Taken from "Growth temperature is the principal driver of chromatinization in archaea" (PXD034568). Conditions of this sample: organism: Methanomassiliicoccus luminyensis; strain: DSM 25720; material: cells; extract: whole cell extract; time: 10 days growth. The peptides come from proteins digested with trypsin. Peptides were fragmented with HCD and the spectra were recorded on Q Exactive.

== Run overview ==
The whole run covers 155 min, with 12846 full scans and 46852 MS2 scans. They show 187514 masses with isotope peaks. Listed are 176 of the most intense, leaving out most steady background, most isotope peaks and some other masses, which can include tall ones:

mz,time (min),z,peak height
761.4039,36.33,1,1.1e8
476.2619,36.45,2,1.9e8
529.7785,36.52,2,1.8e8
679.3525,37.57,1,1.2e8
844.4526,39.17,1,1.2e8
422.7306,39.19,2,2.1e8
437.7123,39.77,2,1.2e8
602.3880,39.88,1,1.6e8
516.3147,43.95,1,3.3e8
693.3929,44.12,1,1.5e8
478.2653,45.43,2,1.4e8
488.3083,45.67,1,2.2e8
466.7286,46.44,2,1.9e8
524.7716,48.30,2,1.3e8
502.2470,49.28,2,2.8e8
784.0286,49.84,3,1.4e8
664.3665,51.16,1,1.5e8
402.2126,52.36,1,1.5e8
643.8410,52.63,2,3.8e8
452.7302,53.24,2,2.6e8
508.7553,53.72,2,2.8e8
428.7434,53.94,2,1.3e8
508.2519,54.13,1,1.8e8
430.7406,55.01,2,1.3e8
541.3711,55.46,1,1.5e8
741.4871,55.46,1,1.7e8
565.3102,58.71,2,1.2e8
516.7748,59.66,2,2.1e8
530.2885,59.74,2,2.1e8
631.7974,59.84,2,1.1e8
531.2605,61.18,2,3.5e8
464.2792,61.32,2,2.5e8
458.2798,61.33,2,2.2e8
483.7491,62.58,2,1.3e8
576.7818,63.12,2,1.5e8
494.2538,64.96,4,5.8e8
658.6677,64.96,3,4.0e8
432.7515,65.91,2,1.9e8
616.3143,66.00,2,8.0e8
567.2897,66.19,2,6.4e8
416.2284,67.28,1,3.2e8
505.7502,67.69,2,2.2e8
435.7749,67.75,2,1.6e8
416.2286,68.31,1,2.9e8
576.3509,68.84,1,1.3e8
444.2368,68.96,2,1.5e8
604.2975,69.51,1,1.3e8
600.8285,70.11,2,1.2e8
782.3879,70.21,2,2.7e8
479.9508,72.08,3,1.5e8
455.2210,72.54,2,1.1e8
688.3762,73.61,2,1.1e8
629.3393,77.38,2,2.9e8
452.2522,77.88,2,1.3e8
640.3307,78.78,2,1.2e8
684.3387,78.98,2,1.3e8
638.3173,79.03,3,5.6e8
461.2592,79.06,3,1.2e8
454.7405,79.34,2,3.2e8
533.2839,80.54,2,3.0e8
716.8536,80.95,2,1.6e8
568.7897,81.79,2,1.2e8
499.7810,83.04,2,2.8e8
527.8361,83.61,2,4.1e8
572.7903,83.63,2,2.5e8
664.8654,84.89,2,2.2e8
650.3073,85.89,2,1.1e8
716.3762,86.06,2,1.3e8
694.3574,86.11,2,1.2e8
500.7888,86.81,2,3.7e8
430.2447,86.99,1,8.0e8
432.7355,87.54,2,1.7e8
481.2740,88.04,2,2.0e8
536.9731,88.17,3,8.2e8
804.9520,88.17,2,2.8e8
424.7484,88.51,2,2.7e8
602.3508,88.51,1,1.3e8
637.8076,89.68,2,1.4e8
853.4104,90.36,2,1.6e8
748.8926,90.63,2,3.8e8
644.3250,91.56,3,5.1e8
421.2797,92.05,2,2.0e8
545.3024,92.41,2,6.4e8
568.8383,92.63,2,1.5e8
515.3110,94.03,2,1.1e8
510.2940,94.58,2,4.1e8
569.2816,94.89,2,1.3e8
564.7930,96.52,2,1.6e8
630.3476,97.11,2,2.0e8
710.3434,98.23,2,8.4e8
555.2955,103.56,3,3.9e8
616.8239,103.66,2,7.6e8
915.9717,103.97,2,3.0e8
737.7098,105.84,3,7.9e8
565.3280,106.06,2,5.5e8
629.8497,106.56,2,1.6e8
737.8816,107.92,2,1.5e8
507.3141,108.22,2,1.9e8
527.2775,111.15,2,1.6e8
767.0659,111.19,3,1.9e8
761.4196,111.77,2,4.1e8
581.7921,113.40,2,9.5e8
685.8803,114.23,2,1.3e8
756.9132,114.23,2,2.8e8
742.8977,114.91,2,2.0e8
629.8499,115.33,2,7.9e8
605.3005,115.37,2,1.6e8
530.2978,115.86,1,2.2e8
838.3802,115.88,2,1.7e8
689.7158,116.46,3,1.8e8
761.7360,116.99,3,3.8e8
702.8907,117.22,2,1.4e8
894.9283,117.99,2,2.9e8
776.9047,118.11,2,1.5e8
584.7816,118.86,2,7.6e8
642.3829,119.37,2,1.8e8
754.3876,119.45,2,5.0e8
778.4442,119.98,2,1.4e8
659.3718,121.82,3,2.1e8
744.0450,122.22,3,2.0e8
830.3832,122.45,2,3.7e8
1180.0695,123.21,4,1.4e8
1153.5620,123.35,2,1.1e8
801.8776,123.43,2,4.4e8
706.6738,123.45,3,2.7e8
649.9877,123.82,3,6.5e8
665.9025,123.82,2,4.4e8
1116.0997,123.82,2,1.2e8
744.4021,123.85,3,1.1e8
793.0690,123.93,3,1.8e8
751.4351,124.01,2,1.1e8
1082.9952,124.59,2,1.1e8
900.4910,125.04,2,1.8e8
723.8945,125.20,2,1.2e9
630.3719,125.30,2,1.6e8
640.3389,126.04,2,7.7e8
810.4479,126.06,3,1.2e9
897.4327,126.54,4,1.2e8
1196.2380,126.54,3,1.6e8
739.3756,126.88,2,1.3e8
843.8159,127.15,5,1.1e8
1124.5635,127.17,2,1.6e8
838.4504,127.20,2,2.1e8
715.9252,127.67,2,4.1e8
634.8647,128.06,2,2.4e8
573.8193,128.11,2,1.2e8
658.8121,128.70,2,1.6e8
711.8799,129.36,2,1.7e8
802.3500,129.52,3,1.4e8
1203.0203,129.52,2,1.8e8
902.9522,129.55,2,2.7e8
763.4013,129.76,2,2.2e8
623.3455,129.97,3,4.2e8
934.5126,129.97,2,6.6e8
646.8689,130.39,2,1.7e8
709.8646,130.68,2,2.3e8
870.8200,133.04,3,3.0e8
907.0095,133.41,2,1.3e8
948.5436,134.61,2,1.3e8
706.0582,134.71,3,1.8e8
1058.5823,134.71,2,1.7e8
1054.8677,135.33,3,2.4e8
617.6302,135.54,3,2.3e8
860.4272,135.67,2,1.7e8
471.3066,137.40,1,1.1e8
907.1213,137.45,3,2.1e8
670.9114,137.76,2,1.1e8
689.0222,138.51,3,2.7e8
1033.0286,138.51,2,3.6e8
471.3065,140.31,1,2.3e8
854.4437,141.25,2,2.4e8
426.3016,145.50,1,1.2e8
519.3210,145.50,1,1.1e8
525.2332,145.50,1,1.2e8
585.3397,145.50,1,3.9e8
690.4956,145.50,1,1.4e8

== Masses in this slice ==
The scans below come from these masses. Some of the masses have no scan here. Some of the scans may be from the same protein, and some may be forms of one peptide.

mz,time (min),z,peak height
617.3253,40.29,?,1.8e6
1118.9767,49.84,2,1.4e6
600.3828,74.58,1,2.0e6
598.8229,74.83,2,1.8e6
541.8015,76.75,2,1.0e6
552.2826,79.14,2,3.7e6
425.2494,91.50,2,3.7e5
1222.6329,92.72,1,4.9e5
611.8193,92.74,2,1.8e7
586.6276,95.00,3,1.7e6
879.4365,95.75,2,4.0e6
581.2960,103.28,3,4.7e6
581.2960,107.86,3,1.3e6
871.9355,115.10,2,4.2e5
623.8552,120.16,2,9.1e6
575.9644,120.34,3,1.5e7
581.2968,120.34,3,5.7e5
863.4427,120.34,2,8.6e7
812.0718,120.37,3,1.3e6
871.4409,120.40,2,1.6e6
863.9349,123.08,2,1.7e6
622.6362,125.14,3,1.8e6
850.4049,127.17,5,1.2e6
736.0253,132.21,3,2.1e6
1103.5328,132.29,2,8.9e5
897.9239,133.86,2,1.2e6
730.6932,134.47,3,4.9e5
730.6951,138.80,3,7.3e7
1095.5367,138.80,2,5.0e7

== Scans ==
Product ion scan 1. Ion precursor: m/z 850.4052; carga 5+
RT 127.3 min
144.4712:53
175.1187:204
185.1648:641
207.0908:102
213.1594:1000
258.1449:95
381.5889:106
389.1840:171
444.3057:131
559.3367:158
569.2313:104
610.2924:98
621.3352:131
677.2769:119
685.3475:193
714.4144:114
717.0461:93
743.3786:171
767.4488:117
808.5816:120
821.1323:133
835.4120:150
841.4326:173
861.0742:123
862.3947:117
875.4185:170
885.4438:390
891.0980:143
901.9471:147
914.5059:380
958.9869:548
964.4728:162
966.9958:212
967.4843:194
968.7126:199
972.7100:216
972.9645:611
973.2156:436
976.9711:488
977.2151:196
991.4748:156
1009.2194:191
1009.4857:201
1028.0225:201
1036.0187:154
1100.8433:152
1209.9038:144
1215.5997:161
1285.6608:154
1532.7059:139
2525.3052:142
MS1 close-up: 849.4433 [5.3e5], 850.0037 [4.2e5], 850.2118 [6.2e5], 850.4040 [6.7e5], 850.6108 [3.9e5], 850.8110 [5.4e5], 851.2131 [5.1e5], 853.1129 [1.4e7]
Explained peaks: y1 (175.1187), y3 (444.3057), y4 (559.3367), y16^2+ (958.9869), y17^3+ (685.3475), b2 (213.1594), a2 (185.1648), int PYQ (389.1840)
Assignment: VLMPYQLSHTDMYAEADDLHFVNNAAIQQAWDDIRR with an M+1 precursor, probability 30%; else VLMPYQ[Deamidated]LSHTDMYAEADDLHFVNNAAIQQAWDDIRR, probability 20%
Either deamidation, or the instrument picked a heavier isotope.
Protein: Methyl-coenzyme M reductase subunit alpha (MMINT_15640, R9TAZ9, Methanomassiliicoccus intestinalis), if the peptide is right

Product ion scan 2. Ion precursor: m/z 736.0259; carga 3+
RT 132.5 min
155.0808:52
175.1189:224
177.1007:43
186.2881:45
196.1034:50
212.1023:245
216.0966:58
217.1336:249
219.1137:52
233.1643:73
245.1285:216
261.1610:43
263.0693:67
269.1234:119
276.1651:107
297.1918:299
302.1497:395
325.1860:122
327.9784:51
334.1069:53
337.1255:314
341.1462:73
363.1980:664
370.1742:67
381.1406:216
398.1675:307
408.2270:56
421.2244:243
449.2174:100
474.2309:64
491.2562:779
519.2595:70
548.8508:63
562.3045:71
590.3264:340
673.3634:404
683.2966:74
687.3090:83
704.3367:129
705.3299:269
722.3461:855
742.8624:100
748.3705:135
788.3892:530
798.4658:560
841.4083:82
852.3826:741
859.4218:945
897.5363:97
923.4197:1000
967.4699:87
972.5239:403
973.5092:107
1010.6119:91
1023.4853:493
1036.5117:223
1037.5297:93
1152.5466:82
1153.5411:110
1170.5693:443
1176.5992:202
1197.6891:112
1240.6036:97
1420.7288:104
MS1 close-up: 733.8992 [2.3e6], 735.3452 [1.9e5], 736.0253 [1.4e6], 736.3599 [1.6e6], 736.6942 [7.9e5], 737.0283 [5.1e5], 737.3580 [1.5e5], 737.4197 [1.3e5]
Explained peaks: y1 (175.1189), y2 (276.1651), y3 (363.1980), y4 (491.2562), y5 (590.3264), y7 (852.3826), y8 (923.4197), y9 (1036.5117), y11 (1240.6036), y13^2+ (742.8624), b2 (155.0808), b3 (269.1234), b4 (398.1675), b8 (722.3461), b11 (1023.4853), b12 (1170.5693), y4-NH3 (474.2309), y6-CH4SO (673.3634), y7-CH4SO (788.3892), y8-CH4SO (859.4218), y11-CH4SO (1176.5992), y13-CH4SO (1420.7288), b4-NH3 (381.1406), b8-H2O (704.3367), b8-NH3 (705.3299), b12-H2O (1152.5466), b12-NH3 (1153.5411), a4 (370.1742), int PN (212.1023), int QS (216.0966), int PF-CO (217.1336), int FL-CO (233.1643), int PF (245.1285), int FL (261.1610), int DM[Oxidation] (263.0693), int PFG (302.1497), int PGGI (325.1860), int ADM[Oxidation] (334.1069), int PNE (341.1462), int PFGF (449.2174), int PFGFL (562.3045)
Assignment: GPNEPGGIPFGFLADM[Oxidation]VQSTR, probability 99%
Protein: Methyl-coenzyme M reductase subunit alpha (MMINT_15640, R9TAZ9, Methanomassiliicoccus intestinalis)

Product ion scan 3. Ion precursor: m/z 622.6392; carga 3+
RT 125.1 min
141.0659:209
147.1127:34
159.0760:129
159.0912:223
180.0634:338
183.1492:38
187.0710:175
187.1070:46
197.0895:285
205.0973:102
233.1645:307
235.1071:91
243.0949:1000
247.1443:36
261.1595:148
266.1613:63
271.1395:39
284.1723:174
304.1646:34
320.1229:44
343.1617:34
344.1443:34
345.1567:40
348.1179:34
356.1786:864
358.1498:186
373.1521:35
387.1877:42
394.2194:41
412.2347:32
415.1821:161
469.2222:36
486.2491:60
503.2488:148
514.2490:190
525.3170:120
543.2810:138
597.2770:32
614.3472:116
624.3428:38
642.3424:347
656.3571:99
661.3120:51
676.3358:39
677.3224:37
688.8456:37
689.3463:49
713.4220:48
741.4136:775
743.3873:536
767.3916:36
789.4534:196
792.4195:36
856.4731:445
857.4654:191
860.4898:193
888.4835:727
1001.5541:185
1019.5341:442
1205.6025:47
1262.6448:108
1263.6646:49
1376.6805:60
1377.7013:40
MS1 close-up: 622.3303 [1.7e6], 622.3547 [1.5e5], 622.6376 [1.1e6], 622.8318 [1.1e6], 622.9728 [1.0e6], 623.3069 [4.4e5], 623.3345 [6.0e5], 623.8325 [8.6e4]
Explained peaks: y1 (147.1127), y2 (284.1723), y3 (412.2347), y4 (525.3170), y5 (656.3571), y6 (743.3873), y7 (856.4731), y8 (1019.5341), y9 (1205.6025), y10 (1262.6448), y11 (1376.6805), y11^2+ (688.8456), b2 (187.0710), y2-H2O (266.1613), y3-H2O (394.2194), b4-H2O (373.1521), a2 (159.0760), int GVN (271.1395), int FGV (304.1646), int DFG (320.1229), int NGW (358.1498), imm(W) (159.0912), y11^2+ isotope (689.3463)
Assignment: ADFGVNGWYLSMLQHK, probability 99%
Protein: Methyl-coenzyme M reductase subunit alpha (MMINT_15640, R9TAZ9, Methanomassiliicoccus intestinalis)

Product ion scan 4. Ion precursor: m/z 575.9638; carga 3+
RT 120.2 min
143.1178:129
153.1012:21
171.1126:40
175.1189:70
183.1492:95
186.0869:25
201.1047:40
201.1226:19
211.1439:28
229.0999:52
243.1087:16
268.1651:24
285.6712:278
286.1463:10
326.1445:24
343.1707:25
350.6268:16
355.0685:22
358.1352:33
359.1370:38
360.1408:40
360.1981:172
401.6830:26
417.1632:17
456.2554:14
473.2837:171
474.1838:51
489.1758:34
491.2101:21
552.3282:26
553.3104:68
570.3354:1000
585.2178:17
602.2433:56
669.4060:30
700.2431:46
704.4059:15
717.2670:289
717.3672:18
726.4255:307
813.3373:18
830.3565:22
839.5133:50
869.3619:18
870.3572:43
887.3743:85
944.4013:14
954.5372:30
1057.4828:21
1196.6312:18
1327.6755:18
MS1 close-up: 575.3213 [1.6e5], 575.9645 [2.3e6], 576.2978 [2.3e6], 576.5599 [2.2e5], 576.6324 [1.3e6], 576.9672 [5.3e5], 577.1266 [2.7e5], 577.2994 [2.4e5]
Explained peaks: y1 (175.1189), y3 (360.1981), y4 (473.2837), y5 (570.3354), y5^2+ (285.6712), y6 (669.4060), y7 (726.4255), y8 (839.5133), y9 (954.5372), y11 (1196.6312), y12 (1327.6755), b2 (171.1126), b3 (268.1651), b8 (887.3743), b10 (1057.4828), y3-NH3 (343.1707), y4-NH3 (456.2554), y5-NH3 (553.3104), b2-H2O (153.1012), b8-H2O (869.3619), a2 (143.1178), int IP-CO (183.1492), int GQ (186.0869), int PM-CO (201.1047), int IP (211.1439), int PM (229.0999), int NQ (243.1087), int NQD (358.1352), int PMM (360.1408), int PMMN (474.1838), int MNQD (489.1758), int PMMNQ (602.2433), int PMMNQD (717.2670)
Assignment: GIPMMNQDIGVPLGQR, probability 99%
Protein: Methyl-coenzyme M reductase subunit alpha (MMINT_15640, R9TAZ9, Methanomassiliicoccus intestinalis)

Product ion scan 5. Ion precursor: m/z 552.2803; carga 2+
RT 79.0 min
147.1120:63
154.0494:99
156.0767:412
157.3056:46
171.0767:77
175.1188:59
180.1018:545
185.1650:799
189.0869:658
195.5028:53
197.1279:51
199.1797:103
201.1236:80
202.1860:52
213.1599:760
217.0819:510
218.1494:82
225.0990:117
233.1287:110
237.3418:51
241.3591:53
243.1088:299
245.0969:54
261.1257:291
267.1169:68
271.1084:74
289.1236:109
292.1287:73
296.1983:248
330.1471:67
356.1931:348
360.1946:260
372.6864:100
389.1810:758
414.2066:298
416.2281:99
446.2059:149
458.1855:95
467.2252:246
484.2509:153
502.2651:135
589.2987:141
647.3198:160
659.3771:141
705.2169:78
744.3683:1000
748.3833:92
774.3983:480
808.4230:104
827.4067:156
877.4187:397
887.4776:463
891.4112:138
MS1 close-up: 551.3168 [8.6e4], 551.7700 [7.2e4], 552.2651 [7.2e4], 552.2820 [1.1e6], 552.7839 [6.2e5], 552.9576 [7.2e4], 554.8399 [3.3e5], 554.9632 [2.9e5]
Explained peaks: y1 (156.0767), y2 (243.1088), y3 (356.1931), y4 (484.2509), y5 (647.3198), y6 (744.3683), y6^2+ (372.6864), y7 (891.4112), y7^2+ (446.2059), b2 (213.1599), b3 (360.1946), y2-H2O (225.0990), y4-NH3 (467.2252), y7-CH4SO (827.4067), y7-CH4SO^2+ (414.2066), b3-CH4SO (296.1983), a2 (185.1650), int LS (201.1236), int M[Oxidation]P (245.0969), int LM[Oxidation] (261.1257), int YQ (292.1287), int PYQ (389.1810), int PYQL (502.2651), int PYQLS (589.2987)
Assignment: VLM[Oxidation]PYQLSH, probability 99%
Protein: Methyl-coenzyme M reductase subunit alpha (MMINT_15640, R9TAZ9, Methanomassiliicoccus intestinalis)

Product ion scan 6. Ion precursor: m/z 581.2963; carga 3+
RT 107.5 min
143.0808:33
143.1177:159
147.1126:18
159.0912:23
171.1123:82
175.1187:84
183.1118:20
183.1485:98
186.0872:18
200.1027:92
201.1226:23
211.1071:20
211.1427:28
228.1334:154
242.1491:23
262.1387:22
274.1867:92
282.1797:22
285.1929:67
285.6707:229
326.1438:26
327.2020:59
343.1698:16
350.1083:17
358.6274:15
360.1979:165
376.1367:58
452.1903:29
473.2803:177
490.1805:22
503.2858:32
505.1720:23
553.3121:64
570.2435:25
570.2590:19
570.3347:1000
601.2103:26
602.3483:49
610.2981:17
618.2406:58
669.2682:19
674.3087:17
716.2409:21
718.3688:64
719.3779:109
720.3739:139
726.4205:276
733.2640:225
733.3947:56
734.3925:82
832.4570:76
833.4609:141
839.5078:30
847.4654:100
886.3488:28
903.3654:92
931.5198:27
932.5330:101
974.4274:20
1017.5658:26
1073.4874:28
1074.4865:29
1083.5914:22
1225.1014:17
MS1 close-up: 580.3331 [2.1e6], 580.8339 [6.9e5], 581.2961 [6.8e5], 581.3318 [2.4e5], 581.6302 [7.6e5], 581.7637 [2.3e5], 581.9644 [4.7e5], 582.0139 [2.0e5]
Relative to scan 4, this peptide measures about 16.00 Da heavier. Shared peaks include scan 4's b2, y1, y3, y4, y5, y5^2+, y7 and y8. Moved by the same mass: scan 4's b8 to 903.3654.
Explained peaks: y1 (175.1187), y3 (360.1979), y4 (473.2803), y5 (570.3347), y5^2+ (285.6707), y7 (726.4205), y8 (839.5078), b2 (171.1123), b8 (903.3654), y3-NH3 (343.1698), y5-NH3 (553.3121), b8-NH3 (886.3488), a2 (143.1177), int IP-CO (183.1485), int GQ (186.0872), int IP (211.1427), int PMM[Oxidation] (376.1367), int PMM[Oxidation]N (490.1805), int M[Oxidation]NQD (505.1720), int PMM[Oxidation]NQD (733.2640)
Assignment: GIPMM[Oxidation]NQDIGVPLGQR, probability 55%; else GIPM[Oxidation]MNQDIGVPLGQR, probability 40%
The peaks do not settle the modification site.
Protein: Methyl-coenzyme M reductase subunit alpha (MMINT_15640, R9TAZ9, Methanomassiliicoccus intestinalis)

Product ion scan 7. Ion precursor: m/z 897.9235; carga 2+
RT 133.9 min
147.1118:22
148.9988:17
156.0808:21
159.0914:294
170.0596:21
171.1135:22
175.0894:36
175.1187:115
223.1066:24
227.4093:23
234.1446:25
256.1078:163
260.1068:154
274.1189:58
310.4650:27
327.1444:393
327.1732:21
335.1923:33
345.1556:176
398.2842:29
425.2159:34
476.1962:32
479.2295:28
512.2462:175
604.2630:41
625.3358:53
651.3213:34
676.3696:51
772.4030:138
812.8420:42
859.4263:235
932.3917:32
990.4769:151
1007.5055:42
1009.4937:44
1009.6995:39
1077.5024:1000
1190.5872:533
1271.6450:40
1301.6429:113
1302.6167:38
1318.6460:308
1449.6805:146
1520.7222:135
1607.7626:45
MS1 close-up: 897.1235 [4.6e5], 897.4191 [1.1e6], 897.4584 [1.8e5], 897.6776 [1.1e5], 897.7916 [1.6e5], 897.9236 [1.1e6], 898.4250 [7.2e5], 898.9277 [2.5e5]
Explained peaks: y1 (175.1187), y8 (990.4769), y9 (1077.5024), y10 (1190.5872), y11 (1318.6460), y12 (1449.6805), y13 (1520.7222), y14 (1607.7626), b2 (274.1189), b3 (345.1556), b4 (476.1962), y4-NH3 (479.2295), b2-H2O (256.1078), b3-H2O (327.1444), int MQ (260.1068), imm(W) (159.0914)
Assignment: WSAMQISM[Oxidation]SFISAYR with an M+1 precursor, probability 99%
Protein: Methyl-coenzyme M reductase subunit alpha (MMINT_15640, R9TAZ9, Methanomassiliicoccus intestinalis)

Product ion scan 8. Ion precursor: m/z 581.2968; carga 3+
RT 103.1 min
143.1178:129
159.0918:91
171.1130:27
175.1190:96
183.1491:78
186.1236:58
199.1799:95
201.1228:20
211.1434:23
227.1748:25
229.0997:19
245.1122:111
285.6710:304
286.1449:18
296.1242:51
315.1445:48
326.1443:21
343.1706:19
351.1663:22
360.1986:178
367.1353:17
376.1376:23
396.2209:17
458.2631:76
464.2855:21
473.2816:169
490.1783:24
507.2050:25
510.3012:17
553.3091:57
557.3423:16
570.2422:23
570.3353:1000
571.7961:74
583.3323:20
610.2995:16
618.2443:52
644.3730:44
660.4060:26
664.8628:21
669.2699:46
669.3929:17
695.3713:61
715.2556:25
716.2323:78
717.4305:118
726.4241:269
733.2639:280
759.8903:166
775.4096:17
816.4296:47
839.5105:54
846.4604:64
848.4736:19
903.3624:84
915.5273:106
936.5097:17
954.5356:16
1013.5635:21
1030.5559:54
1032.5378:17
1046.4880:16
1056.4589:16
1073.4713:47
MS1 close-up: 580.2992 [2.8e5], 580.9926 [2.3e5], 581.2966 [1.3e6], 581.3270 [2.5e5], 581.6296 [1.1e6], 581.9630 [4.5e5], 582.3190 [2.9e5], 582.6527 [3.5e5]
Compared with scan 4, this peptide measures about 16.00 Da heavier. Shared peaks include scan 4's y1, y3, y4, y5, y5^2+, y7, y8 and y9. Shifted by that mass: that scan's b8 to 903.3624, b10 to 1073.4713.
Explained peaks: y1 (175.1190), y3 (360.1986), y4 (473.2816), y5 (570.3353), y5^2+ (285.6710), y7 (726.4241), y8 (839.5105), y9 (954.5356), b2 (171.1130), b8 (903.3624), b10 (1073.4713), y3-NH3 (343.1706), y5-NH3 (553.3091), b10-NH3 (1056.4589), a2 (143.1178), int IP-CO (183.1491), int IP (211.1434), int PM (229.0997), int PMM[Oxidation] (376.1376), int PLGQ (396.2209), int PMM[Oxidation]N (490.1783), int PMM[Oxidation]NQD (733.2639)
Assignment: GIPMM[Oxidation]NQDIGVPLGQR, probability 55%; else GIPM[Oxidation]MNQDIGVPLGQR, probability 45%
The peaks do not settle the modification site.
Protein: Methyl-coenzyme M reductase subunit alpha (MMINT_15640, R9TAZ9, Methanomassiliicoccus intestinalis)

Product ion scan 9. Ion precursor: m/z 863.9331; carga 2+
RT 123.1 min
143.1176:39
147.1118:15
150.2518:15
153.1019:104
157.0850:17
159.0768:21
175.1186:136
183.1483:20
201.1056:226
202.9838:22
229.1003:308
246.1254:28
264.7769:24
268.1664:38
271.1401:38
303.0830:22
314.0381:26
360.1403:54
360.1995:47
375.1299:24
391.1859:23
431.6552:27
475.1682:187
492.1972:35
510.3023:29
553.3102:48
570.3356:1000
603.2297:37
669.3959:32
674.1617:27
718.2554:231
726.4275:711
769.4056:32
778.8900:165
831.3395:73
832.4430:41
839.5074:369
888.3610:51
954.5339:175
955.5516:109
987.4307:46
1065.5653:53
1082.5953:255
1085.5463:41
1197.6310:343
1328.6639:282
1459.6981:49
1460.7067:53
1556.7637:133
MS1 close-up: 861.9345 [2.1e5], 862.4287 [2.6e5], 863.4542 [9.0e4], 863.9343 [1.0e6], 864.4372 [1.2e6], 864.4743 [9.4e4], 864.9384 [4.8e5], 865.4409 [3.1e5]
Against scan 4, this peptide measures about 0.98 Da heavier. Shared peaks include scan 4's b3, y1, y3, y5, y6, y7, y8 and y9. Moved by the same mass: that scan's b8 to 888.3610, y11 to 1197.6310, y12 to 1328.6639.
Explained peaks: y1 (175.1186), y3 (360.1995), y5 (570.3356), y6 (669.3959), y7 (726.4275), y8 (839.5074), y9 (954.5339), y10 (1082.5953), y11 (1197.6310), y12 (1328.6639), y13 (1459.6981), y14 (1556.7637), y14^2+ (778.8900), b3 (268.1664), b8 (888.3610), y5-NH3 (553.3102), y10-NH3 (1065.5653), b2-H2O (153.1019), a2 (143.1176), int PM-CO (201.1056), int PM (229.1003), int PMM (360.1403), int PMMN[Deamidated] (475.1682), int PMMN[Deamidated]Q (603.2297), int PMMN[Deamidated]QD (718.2554), y13 isotope (1460.7067)
Assignment: GIPMMN[Deamidated]QDIGVPLGQR, probability 99%
Protein: Methyl-coenzyme M reductase subunit alpha (MMINT_15640, R9TAZ9, Methanomassiliicoccus intestinalis)

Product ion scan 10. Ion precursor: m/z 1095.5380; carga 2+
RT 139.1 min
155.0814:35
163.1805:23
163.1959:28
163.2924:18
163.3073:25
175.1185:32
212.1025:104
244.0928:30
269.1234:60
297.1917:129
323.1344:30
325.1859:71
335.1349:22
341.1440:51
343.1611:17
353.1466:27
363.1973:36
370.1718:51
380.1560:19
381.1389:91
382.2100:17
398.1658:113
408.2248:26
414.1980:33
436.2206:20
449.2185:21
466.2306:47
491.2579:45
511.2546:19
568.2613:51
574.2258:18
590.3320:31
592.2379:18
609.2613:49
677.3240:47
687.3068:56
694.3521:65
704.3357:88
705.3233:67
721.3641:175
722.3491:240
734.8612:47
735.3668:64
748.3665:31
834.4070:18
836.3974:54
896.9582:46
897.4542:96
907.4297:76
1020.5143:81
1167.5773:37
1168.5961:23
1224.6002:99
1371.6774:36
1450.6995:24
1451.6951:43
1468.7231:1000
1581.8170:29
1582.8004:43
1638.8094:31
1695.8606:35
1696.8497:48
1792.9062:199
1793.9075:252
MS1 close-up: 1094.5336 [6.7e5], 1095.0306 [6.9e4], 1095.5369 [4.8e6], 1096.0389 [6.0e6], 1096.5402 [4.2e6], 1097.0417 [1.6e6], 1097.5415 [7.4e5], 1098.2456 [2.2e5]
Relative to scan 2, this peptide measures about 15.99 Da lighter. Recurring here: that scan's b2, b3, b4, b8, y1, y3, y4 and y5. Moved by the same mass, divided by the ion's charge: scan 2's y7 to 836.3974, y8 to 907.4297, y9 to 1020.5143, y11 to 1224.6002, y13^2+ to 734.8612.
Explained peaks: y1 (175.1185), y3 (363.1973), y4 (491.2579), y5 (590.3320), y6 (721.3641), y7 (836.3974), y8 (907.4297), y9 (1020.5143), y10 (1167.5773), y11 (1224.6002), y12 (1371.6774), y13 (1468.7231), y13^2+ (734.8612), y14 (1581.8170), y15 (1638.8094), y16 (1695.8606), y17 (1792.9062), y17^2+ (896.9582), b2 (155.0814), b3 (269.1234), b4 (398.1658), b7 (609.2613), b8 (722.3491), y12-H2O^2+ (677.3240), y13-H2O (1450.6995), b4-H2O (380.1560), b4-NH3 (381.1389), b7-NH3 (592.2379), b8-H2O (704.3357), b8-NH3 (705.3233), b15-H2O (1451.6951), a4 (370.1718), a8 (694.3521), int PN (212.1025), int NE (244.0928), int PNE-H2O (323.1344), int PGGI (325.1859), int PNE (341.1440), int PFGF (449.2185), y13^2+ isotope (735.3668), y17^2+ isotope (897.4542), y16 isotope (1696.8497), y17 isotope (1793.9075)
Assignment: GPNEPGGIPFGFLADMVQSTR, probability 99%
Protein: Methyl-coenzyme M reductase subunit alpha (MMINT_15640, R9TAZ9, Methanomassiliicoccus intestinalis)

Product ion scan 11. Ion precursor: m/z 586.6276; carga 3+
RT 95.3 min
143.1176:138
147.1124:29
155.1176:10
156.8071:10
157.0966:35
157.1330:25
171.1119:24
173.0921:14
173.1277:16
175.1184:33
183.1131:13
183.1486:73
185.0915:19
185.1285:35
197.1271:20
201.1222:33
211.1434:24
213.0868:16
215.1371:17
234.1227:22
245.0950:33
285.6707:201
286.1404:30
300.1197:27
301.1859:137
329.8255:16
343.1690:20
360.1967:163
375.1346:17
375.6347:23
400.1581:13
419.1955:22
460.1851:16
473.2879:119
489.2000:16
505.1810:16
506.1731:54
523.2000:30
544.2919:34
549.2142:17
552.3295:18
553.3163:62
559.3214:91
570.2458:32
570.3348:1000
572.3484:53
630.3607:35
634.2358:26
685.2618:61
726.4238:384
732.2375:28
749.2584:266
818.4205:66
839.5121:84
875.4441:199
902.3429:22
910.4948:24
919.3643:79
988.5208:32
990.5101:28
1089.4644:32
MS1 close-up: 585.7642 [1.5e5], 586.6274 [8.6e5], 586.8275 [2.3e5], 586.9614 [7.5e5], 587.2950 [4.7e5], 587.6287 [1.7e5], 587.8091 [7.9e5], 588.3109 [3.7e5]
Relative to scan 4, this peptide measures about 31.99 Da heavier. Recurring here: that scan's b2, y1, y3, y4, y5, y5^2+, y7 and y8. Moved by the same mass: that scan's b8 to 919.3643, b10 to 1089.4644.
Explained peaks: y1 (175.1184), y3 (360.1967), y4 (473.2879), y5 (570.3348), y5^2+ (285.6707), y7 (726.4238), y8 (839.5121), b2 (171.1119), b8 (919.3643), b10 (1089.4644), y3-NH3 (343.1690), y5-NH3 (553.3163), b8-NH3 (902.3429), a2 (143.1176), int GV (157.0966), int IP-CO (183.1486), int VP (197.1271), int IP (211.1434), int PM[Oxidation] (245.0950), int DIG (286.1404), int PM[Oxidation]M[Oxidation]N (506.1731), int PM[Oxidation]M[Oxidation]NQD (749.2584)
Assignment: GIPM[Oxidation]M[Oxidation]NQDIGVPLGQR, probability 98%
Protein: Methyl-coenzyme M reductase subunit alpha (MMINT_15640, R9TAZ9, Methanomassiliicoccus intestinalis)

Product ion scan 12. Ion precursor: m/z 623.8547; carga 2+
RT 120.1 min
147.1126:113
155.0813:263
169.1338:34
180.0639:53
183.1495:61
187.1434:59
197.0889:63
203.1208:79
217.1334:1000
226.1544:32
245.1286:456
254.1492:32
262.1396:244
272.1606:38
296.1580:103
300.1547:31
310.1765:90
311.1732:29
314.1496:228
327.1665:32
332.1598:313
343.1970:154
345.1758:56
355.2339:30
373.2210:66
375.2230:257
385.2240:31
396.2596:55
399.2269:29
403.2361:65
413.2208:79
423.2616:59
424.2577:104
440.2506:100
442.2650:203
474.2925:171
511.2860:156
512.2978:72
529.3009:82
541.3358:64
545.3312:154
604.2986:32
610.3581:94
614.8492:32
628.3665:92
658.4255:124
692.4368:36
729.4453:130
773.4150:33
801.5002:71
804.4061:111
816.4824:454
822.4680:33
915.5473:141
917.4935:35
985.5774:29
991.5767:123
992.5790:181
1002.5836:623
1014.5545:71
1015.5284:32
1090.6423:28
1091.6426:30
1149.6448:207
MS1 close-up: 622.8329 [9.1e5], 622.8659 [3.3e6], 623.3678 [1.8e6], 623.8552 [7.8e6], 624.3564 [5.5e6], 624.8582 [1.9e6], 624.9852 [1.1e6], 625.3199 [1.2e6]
Explained peaks: y1 (147.1126), y2 (262.1396), y3 (375.2230), y4 (474.2925), y5 (545.3312), y7 (729.4453), y8 (816.4824), y9 (915.5473), y10 (1002.5836), y11 (1149.6448), b2 (245.1286), b3 (332.1598), b8 (773.4150), b10 (985.5774), b3-H2O (314.1496), b4-H2O (413.2208), a2 (217.1334), parent-H2O^2+ (614.8492), int SAL-H2O (254.1492), int SAL (272.1606), int SALA (343.1970), int SVSA (345.1758), int ALAV (355.2339), int AVID (399.2269)
Assignment: PFSVSALAVIDK, probability 99%
Protein: LSU ribosomal protein L30e (MMINT_19590, R9T987, Methanomassiliicoccus intestinalis)

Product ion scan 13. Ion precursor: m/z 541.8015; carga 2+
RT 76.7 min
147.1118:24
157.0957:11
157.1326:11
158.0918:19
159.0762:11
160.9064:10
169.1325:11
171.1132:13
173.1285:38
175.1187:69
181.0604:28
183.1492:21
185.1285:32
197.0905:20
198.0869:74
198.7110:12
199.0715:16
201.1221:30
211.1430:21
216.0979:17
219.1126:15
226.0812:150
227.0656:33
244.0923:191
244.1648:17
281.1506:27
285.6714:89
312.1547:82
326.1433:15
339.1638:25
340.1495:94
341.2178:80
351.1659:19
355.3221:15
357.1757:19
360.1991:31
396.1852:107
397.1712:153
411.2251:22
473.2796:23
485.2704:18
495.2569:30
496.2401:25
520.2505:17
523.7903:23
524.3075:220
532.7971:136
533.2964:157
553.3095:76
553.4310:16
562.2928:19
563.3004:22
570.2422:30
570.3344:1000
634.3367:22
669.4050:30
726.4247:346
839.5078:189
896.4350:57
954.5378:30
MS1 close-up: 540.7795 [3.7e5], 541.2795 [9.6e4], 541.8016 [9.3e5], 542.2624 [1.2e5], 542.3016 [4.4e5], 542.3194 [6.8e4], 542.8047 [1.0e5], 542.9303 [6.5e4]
Relative to scan 4, this peptide measures about 643.28 Da lighter. Recurring here: that scan's y3, y4, y5, y5^2+, y6, y7, y8 and y9. Shifted by that mass: scan 4's b8 to 244.0923 (b2 here).
Explained peaks: y1 (175.1187), y3 (360.1991), y4 (473.2796), y5 (570.3344), y5^2+ (285.6714), y6 (669.4050), y7 (726.4247), y8 (839.5078), y9 (954.5378), b2 (244.0923), b3 (357.1757), y1-NH3 (158.0918), y5-NH3 (553.3095), b2-H2O (226.0812), b2-NH3 (227.0656), b3-H2O (339.1638), b3-NH3 (340.1495), b4-H2O (396.1852), b4-NH3 (397.1712), b5-H2O (495.2569), b5-NH3 (496.2401), a2 (216.0979), parent-H2O^2+ (532.7971), int GV (157.0957), int IG (171.1132), int PL-CO (183.1492), int PL (211.1430), parent-H2O^2+ isotope (533.2964)
Assignment: QDIGVPLGQR, probability 99%
Protein: Methyl-coenzyme M reductase subunit alpha (MMINT_15640, R9TAZ9, Methanomassiliicoccus intestinalis)

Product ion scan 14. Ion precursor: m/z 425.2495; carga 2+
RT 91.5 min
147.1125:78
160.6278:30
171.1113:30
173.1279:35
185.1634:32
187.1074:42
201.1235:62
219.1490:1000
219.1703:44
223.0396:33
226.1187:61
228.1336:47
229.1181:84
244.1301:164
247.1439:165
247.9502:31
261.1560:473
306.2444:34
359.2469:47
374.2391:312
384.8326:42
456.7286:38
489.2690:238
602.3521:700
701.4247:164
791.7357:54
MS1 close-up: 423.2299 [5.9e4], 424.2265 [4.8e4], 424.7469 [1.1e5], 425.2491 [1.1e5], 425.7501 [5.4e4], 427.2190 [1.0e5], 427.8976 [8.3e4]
Explained peaks: y1 (147.1125), y2 (261.1560), y3 (374.2391), y4 (489.2690), y5 (602.3521), y6 (701.4247), b2 (247.1439), y2-NH3 (244.1301), a2 (219.1490), int ID-CO (201.1235), int IN (228.1336), int ID (229.1181)
Assignment: FVIDINK with an M+1 precursor, probability 99%
Protein: Methyl-coenzyme M reductase subunit alpha (MMINT_15640, R9TAZ9, Methanomassiliicoccus intestinalis)

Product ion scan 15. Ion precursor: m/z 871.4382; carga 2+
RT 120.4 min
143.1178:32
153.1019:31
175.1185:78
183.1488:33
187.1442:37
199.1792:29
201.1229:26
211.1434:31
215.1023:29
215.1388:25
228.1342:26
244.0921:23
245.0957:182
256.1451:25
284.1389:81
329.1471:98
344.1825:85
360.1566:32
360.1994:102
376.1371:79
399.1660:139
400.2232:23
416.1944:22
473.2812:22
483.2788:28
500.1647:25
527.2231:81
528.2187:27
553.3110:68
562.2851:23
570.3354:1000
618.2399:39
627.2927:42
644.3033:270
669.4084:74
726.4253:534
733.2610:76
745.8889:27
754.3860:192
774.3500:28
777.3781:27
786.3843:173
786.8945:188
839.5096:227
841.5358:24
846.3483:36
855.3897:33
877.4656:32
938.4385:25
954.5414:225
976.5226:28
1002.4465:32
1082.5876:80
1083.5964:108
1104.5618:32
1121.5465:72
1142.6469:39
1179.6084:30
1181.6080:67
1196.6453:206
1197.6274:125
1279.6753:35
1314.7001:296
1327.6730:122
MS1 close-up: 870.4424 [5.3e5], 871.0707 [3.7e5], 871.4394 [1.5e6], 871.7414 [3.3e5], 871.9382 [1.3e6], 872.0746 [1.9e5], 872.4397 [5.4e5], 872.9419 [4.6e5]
Against scan 11, this peptide measures about 16.00 Da lighter. The peaks in common include that scan's y1, y3, y4, y5, y7 and y8.
Explained peaks: y1 (175.1185), y3 (360.1994), y4 (473.2812), y5 (570.3354), y6 (669.4084), y7 (726.4253), y8 (839.5096), y9 (954.5414), y10 (1082.5876), y11 (1196.6453), y12 (1327.6730), y14^2+ (786.3843), y5-NH3 (553.3110), y11-NH3 (1179.6084), y14-CH4SO^2+ (754.3860), y14-H2O^2+ (777.3781), b2-H2O (153.1019), a2 (143.1178), int IP-CO (183.1488), int IP (211.1434), int QD (244.0921), int PM[Oxidation] (245.0957), int PM[Oxidation]M (376.1371), int PM[Oxidation]MNQ (618.2399), int PM[Oxidation]MNQD (733.2610)
Assignment: GIPM[Oxidation]MNQDIGVPLGQR, probability 95%
Protein: Methyl-coenzyme M reductase subunit alpha (MMINT_15640, R9TAZ9, Methanomassiliicoccus intestinalis)

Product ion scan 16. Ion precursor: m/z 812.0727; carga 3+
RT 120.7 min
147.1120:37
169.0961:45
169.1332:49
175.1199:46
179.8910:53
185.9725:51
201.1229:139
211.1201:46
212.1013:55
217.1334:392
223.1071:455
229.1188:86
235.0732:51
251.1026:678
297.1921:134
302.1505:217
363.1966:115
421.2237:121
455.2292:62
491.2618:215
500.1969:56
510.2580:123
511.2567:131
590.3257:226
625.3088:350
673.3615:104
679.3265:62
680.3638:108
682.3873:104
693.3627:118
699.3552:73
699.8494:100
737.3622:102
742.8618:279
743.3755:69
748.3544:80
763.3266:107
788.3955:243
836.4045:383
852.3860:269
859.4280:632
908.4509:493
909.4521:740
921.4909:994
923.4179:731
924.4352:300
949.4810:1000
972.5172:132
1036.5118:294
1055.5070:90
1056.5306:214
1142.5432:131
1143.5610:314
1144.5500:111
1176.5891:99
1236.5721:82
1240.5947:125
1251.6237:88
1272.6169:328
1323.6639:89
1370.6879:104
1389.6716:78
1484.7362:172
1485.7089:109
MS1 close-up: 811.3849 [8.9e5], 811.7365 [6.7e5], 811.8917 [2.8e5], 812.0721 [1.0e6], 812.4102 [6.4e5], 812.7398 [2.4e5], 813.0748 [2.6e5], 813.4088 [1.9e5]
Explained peaks: y1 (175.1199), y3 (363.1966), y4 (491.2618), y5 (590.3257), y6 (737.3622), y7 (852.3860), y8 (923.4179), y9 (1036.5118), y11 (1240.5947), y13 (1484.7362), y13^2+ (742.8618), b6 (625.3088), b9 (836.4045), b10 (949.4810), b14^2+ (699.3552), y6-CH4SO (673.3615), y7-CH4SO (788.3955), y8-CH4SO (859.4280), y9-CH4SO (972.5172), y12-CH4SO (1323.6639), b2-NH3 (211.1201), b12-NH3 (1176.5891), a10 (921.4909), int PGG (212.1013), int PFG (302.1505)
Assignment: ARGPNEPGGIPFGFLADM[Oxidation]VQSTR with an M+1 precursor, probability 99%
Protein: Methyl-coenzyme M reductase subunit alpha (MMINT_15640, R9TAZ9, Methanomassiliicoccus intestinalis)

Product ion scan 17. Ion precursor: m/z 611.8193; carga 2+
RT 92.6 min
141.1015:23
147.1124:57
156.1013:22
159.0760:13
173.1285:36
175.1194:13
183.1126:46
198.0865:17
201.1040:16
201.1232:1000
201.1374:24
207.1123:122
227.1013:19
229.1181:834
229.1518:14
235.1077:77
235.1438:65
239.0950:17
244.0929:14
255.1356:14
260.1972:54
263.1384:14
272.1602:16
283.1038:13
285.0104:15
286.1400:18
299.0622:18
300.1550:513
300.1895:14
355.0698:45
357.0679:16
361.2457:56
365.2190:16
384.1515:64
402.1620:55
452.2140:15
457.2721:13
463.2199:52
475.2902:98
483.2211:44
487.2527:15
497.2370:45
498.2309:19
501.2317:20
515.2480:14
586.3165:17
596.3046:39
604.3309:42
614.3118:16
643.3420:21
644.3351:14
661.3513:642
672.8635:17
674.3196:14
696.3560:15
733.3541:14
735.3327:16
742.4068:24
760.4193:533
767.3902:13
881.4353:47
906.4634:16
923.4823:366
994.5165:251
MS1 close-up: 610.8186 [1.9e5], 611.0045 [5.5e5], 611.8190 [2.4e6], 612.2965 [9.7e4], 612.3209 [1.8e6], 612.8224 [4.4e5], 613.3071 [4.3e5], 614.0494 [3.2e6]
Explained peaks: y1 (147.1124), y2 (260.1972), y3 (361.2457), y4 (475.2902), y5 (604.3309), y6 (661.3513), y7 (760.4193), y8 (923.4823), y9 (994.5165), b2 (229.1181), b3 (300.1550), b4 (463.2199), y4-H2O (457.2721), y5-H2O (586.3165), y6-H2O (643.3420), y7-H2O (742.4068), y8-NH3 (906.4634), a2 (201.1232), a3 (272.1602), int AY-CO (207.1123), int AY (235.1077), int YV-CO (235.1438), int EN (244.0929), int YV (263.1384), int VGE (286.1400), int GENT (402.1620)
Assignment: DLAYVGENTLK, probability 99%
Protein: Methyltransferase corrinoid activation protein (MMINT_05880, R9T8H3, Methanomassiliicoccus intestinalis)

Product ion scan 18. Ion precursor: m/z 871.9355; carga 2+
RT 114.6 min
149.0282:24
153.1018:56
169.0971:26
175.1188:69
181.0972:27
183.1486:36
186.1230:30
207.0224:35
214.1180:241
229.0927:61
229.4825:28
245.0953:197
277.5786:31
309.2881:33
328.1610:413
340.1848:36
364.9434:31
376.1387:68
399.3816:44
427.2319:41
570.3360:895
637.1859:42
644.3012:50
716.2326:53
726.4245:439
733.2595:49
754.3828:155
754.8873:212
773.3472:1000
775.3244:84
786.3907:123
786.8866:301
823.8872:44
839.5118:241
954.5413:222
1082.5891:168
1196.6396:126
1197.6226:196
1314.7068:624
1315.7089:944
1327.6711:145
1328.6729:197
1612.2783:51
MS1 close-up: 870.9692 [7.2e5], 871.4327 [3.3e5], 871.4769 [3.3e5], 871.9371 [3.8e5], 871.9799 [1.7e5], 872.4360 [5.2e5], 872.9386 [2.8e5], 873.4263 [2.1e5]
Against scan 15, this peptide measures about 0.99 Da heavier. The peaks in common include scan 15's y1, y5, y7, y8, y9 and y10. Shifted by that mass, divided by the ion's charge: that scan's y11 to 1197.6226, y12 to 1328.6729, y14^2+ to 786.8866.
Explained peaks: y1 (175.1188), y5 (570.3360), y7 (726.4245), y8 (839.5118), y9 (954.5413), y10 (1082.5891), y11 (1197.6226), y12 (1328.6729), y14^2+ (786.8866), b2-H2O (153.1018), int PM[Oxidation]M (376.1387)
Assignment: GIPM[Oxidation]MN[Deamidated]QDIGVPLGQR, probability 55%; else GIPM[Oxidation]MNQDIGVPLGQR with an M+1 precursor, probability 35%
Either deamidation, or the instrument picked a heavier isotope.
Protein: Methyl-coenzyme M reductase subunit alpha (MMINT_15640, R9TAZ9, Methanomassiliicoccus intestinalis)

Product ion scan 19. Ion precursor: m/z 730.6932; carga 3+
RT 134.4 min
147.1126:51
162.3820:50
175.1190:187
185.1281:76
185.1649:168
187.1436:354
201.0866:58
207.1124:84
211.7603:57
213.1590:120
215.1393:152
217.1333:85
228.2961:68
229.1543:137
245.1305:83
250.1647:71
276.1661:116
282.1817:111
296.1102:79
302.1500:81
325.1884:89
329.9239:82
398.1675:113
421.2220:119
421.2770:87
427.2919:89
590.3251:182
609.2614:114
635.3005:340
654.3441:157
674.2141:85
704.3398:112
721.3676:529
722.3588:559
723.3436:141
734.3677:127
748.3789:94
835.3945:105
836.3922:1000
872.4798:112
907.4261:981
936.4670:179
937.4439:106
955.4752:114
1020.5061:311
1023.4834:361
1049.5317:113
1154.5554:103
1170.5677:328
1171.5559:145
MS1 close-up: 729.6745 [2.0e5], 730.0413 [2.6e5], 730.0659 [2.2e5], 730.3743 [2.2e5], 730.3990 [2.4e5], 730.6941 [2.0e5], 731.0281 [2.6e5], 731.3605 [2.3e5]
Same neutral mass as scan 10, in a different charge state, but 5 min earlier. Shared peaks include that scan's b4, b7, y1, y5, y6, y7, y8 and y9.
Explained peaks: y1 (175.1190), y2 (276.1661), y5 (590.3251), y6 (721.3676), y7 (836.3922), y8 (907.4261), y9 (1020.5061), b4 (398.1675), b7 (609.2614), b11 (1023.4834), b12 (1170.5677), b8-H2O (704.3398), int LA (185.1281), int PF-CO (217.1333), int PF (245.1305), int PFG (302.1500), int PGGI (325.1884)
Assignment: GPNEPGGIPFGFLADMVQSTR, probability 99%
Protein: Methyl-coenzyme M reductase subunit alpha (MMINT_15640, R9TAZ9, Methanomassiliicoccus intestinalis)

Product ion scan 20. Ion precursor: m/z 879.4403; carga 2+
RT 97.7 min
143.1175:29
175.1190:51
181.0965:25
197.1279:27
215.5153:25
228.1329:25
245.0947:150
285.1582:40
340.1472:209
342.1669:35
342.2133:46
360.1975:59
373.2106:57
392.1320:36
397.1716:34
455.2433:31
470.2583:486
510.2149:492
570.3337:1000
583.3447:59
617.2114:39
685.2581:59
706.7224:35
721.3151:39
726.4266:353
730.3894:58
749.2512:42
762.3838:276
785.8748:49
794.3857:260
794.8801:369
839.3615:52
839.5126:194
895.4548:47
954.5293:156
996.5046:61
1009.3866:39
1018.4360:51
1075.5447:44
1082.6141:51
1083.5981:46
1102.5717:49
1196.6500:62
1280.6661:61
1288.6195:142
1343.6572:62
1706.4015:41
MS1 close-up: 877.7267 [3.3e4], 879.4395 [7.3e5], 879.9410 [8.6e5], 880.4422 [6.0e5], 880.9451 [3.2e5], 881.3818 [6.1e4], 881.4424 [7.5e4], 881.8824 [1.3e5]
The same neutral mass as scan 11, in a different charge state, but 2 min later. Recurring here: scan 11's y1, y3, y5, y7 and y8.
Explained peaks: y1 (175.1190), y3 (360.1975), y5 (570.3337), y7 (726.4266), y8 (839.5126), y9 (954.5293), y10 (1082.6141), y11 (1196.6500), y12 (1343.6572), y14^2+ (794.3857), y14-CH4SO^2+ (762.3838), y14-NH3^2+ (785.8748), a2 (143.1175), int VP (197.1279), int PM[Oxidation] (245.0947), int PM[Oxidation]M[Oxidation] (392.1320), y14^2+ isotope (794.8801)
Assignment: GIPM[Oxidation]M[Oxidation]NQDIGVPLGQR, probability 99%
Protein: Methyl-coenzyme M reductase subunit alpha (MMINT_15640, R9TAZ9, Methanomassiliicoccus intestinalis)

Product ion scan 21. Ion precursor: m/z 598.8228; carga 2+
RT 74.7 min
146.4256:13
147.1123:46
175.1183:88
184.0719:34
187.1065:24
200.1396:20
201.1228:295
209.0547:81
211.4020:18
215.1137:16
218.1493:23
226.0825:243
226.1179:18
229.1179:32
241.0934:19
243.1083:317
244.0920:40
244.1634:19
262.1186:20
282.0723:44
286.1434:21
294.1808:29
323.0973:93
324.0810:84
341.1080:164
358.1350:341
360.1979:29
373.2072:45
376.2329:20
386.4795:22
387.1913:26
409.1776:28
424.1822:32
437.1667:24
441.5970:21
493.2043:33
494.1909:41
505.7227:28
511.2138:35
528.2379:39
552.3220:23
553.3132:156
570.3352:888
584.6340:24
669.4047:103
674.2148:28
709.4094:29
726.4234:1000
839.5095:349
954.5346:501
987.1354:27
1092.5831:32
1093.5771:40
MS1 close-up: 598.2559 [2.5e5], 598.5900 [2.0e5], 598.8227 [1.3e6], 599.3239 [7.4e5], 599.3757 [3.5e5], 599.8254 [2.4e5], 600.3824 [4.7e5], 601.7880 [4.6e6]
Against scan 13, this peptide measures about 114.04 Da heavier. Recurring here: that scan's y1, y3, y5, y6, y7, y8 and y9. Shifted by that mass: scan 13's b2 to 358.1350 (b3 here).
Explained peaks: y1 (175.1183), y3 (360.1979), y5 (570.3352), y6 (669.4047), y7 (726.4234), y8 (839.5095), y9 (954.5346), b2 (243.1083), b3 (358.1350), b5 (528.2379), y5-NH3 (553.3132), b2-NH3 (226.0825), b3-NH3 (341.1080), b5-NH3 (511.2138), a2 (215.1137), int DI-CO (201.1228), int DI (229.1179), int QD (244.0920)
Assignment: NQDIGVPLGQR, probability 99%
Protein: Methyl-coenzyme M reductase subunit alpha (MMINT_15640, R9TAZ9, Methanomassiliicoccus intestinalis)

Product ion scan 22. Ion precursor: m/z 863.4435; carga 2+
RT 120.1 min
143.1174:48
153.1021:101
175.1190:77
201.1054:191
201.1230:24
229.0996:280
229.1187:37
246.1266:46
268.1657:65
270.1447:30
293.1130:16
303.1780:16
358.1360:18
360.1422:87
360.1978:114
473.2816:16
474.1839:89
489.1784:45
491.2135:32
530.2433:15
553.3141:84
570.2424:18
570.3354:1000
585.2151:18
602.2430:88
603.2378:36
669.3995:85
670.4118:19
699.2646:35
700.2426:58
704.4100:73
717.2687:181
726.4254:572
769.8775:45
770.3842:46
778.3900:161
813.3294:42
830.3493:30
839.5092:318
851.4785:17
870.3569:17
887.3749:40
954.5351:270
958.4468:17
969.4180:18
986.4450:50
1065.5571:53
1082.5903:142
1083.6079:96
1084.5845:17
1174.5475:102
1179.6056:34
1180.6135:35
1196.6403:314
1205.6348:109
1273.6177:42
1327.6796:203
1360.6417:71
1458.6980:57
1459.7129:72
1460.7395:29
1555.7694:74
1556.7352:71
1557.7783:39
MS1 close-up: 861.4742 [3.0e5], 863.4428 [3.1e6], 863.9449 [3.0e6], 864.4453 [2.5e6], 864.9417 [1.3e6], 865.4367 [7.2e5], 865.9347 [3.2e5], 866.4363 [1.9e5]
Same neutral mass as scan 4, at another charge and at about the same time. The peaks in common include scan 4's y4, y5, y6, y7, y8, y9, y11 and y12.
Explained peaks: y1 (175.1190), y2 (303.1780), y3 (360.1978), y4 (473.2816), y5 (570.3354), y6 (669.3995), y7 (726.4254), y8 (839.5092), y9 (954.5351), y10 (1082.5903), y11 (1196.6403), y12 (1327.6796), y14 (1555.7694), y14^2+ (778.3900), b3 (268.1657), b5 (530.2433), b8 (887.3749), y5-NH3 (553.3141), y11-NH3 (1179.6056), y14-NH3^2+ (769.8775), b2-H2O (153.1021), a2 (143.1174), int PM-CO (201.1054), int DI-CO (201.1230), int PM (229.0996), int DI (229.1187), int NQD (358.1360), int PMM (360.1422), int PMMN (474.1839), int MNQD (489.1784), int PMMNQ (602.2430), int PMMNQD (717.2687), y14-NH3^2+ isotope (770.3842), y11-NH3 isotope (1180.6135)
Assignment: GIPMMNQDIGVPLGQR, probability 99%
Protein: Methyl-coenzyme M reductase subunit alpha (MMINT_15640, R9TAZ9, Methanomassiliicoccus intestinalis)

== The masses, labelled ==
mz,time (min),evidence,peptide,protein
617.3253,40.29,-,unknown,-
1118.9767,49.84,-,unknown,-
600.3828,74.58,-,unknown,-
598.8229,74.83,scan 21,NQDIGVPLGQR,Methyl-coenzyme M reductase subunit alpha (R9TAZ9)
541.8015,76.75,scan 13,QDIGVPLGQR,Methyl-coenzyme M reductase subunit alpha (R9TAZ9)
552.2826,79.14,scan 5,VLM[Oxidation]PYQLSH,Methyl-coenzyme M reductase subunit alpha (R9TAZ9)
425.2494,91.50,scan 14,FVIDINK with an M+1 precursor,Methyl-coenzyme M reductase subunit alpha (R9TAZ9)
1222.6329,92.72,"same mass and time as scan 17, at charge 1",DLAYVGENTLK,Methyltransferase corrinoid activation protein (R9T8H3)
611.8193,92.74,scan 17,DLAYVGENTLK,Methyltransferase corrinoid activation protein (R9T8H3)
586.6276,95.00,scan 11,GIPM[Oxidation]M[Oxidation]NQDIGVPLGQR,Methyl-coenzyme M reductase subunit alpha (R9TAZ9)
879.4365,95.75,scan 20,GIPM[Oxidation]M[Oxidation]NQDIGVPLGQR,Methyl-coenzyme M reductase subunit alpha (R9TAZ9)
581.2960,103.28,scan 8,GIPMM[Oxidation]NQDIGVPLGQR (site uncertain),Methyl-coenzyme M reductase subunit alpha (R9TAZ9)
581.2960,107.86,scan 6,GIPMM[Oxidation]NQDIGVPLGQR (site uncertain),Methyl-coenzyme M reductase subunit alpha (R9TAZ9)
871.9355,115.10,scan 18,GIPM[Oxidation]MN[Deamidated]QDIGVPLGQR (uncertain),Methyl-coenzyme M reductase subunit alpha (R9TAZ9)
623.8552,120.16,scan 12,PFSVSALAVIDK,LSU ribosomal protein L30e (R9T987)
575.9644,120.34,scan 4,GIPMMNQDIGVPLGQR,Methyl-coenzyme M reductase subunit alpha (R9TAZ9)
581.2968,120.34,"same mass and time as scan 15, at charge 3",GIPM[Oxidation]MNQDIGVPLGQR,Methyl-coenzyme M reductase subunit alpha (R9TAZ9)
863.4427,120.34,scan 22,GIPMMNQDIGVPLGQR,Methyl-coenzyme M reductase subunit alpha (R9TAZ9)
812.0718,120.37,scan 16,ARGPNEPGGIPFGFLADM[Oxidation]VQSTR with an M+1 precursor,Methyl-coenzyme M reductase subunit alpha (R9TAZ9)
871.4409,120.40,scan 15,GIPM[Oxidation]MNQDIGVPLGQR,Methyl-coenzyme M reductase subunit alpha (R9TAZ9)
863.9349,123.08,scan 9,GIPMMN[Deamidated]QDIGVPLGQR,Methyl-coenzyme M reductase subunit alpha (R9TAZ9)
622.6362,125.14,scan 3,ADFGVNGWYLSMLQHK,Methyl-coenzyme M reductase subunit alpha (R9TAZ9)
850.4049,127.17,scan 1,VLMPYQLSHTDMYAEADDLHFVNNAAIQQAWDDIRR with an M+1 precursor (only a guess),"Methyl-coenzyme M reductase subunit alpha (R9TAZ9), if the peptide is right"
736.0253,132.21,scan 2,GPNEPGGIPFGFLADM[Oxidation]VQSTR,Methyl-coenzyme M reductase subunit alpha (R9TAZ9)
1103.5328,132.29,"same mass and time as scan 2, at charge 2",GPNEPGGIPFGFLADM[Oxidation]VQSTR,Methyl-coenzyme M reductase subunit alpha (R9TAZ9)
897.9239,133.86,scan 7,WSAMQISM[Oxidation]SFISAYR with an M+1 precursor,Methyl-coenzyme M reductase subunit alpha (R9TAZ9)
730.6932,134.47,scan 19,GPNEPGGIPFGFLADMVQSTR,Methyl-coenzyme M reductase subunit alpha (R9TAZ9)
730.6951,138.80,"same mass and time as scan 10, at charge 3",GPNEPGGIPFGFLADMVQSTR,Methyl-coenzyme M reductase subunit alpha (R9TAZ9)
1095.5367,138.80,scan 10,GPNEPGGIPFGFLADMVQSTR,Methyl-coenzyme M reductase subunit alpha (R9TAZ9)

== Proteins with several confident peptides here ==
- Scans 2, 3, 4, 5, 6, 7, 8, 9, 10, 11, 13, 14, 15, 16, 18, 19, 20, 21 and 22: 9 peptides of Methyl-coenzyme M reductase subunit alpha (MMINT_15640, R9TAZ9, Methanomassiliicoccus intestinalis). These scans cover residues 52-76, 180-186, 226-240, 272-294 and 421-436 of its 551 residues. Scan 1 may belong here too.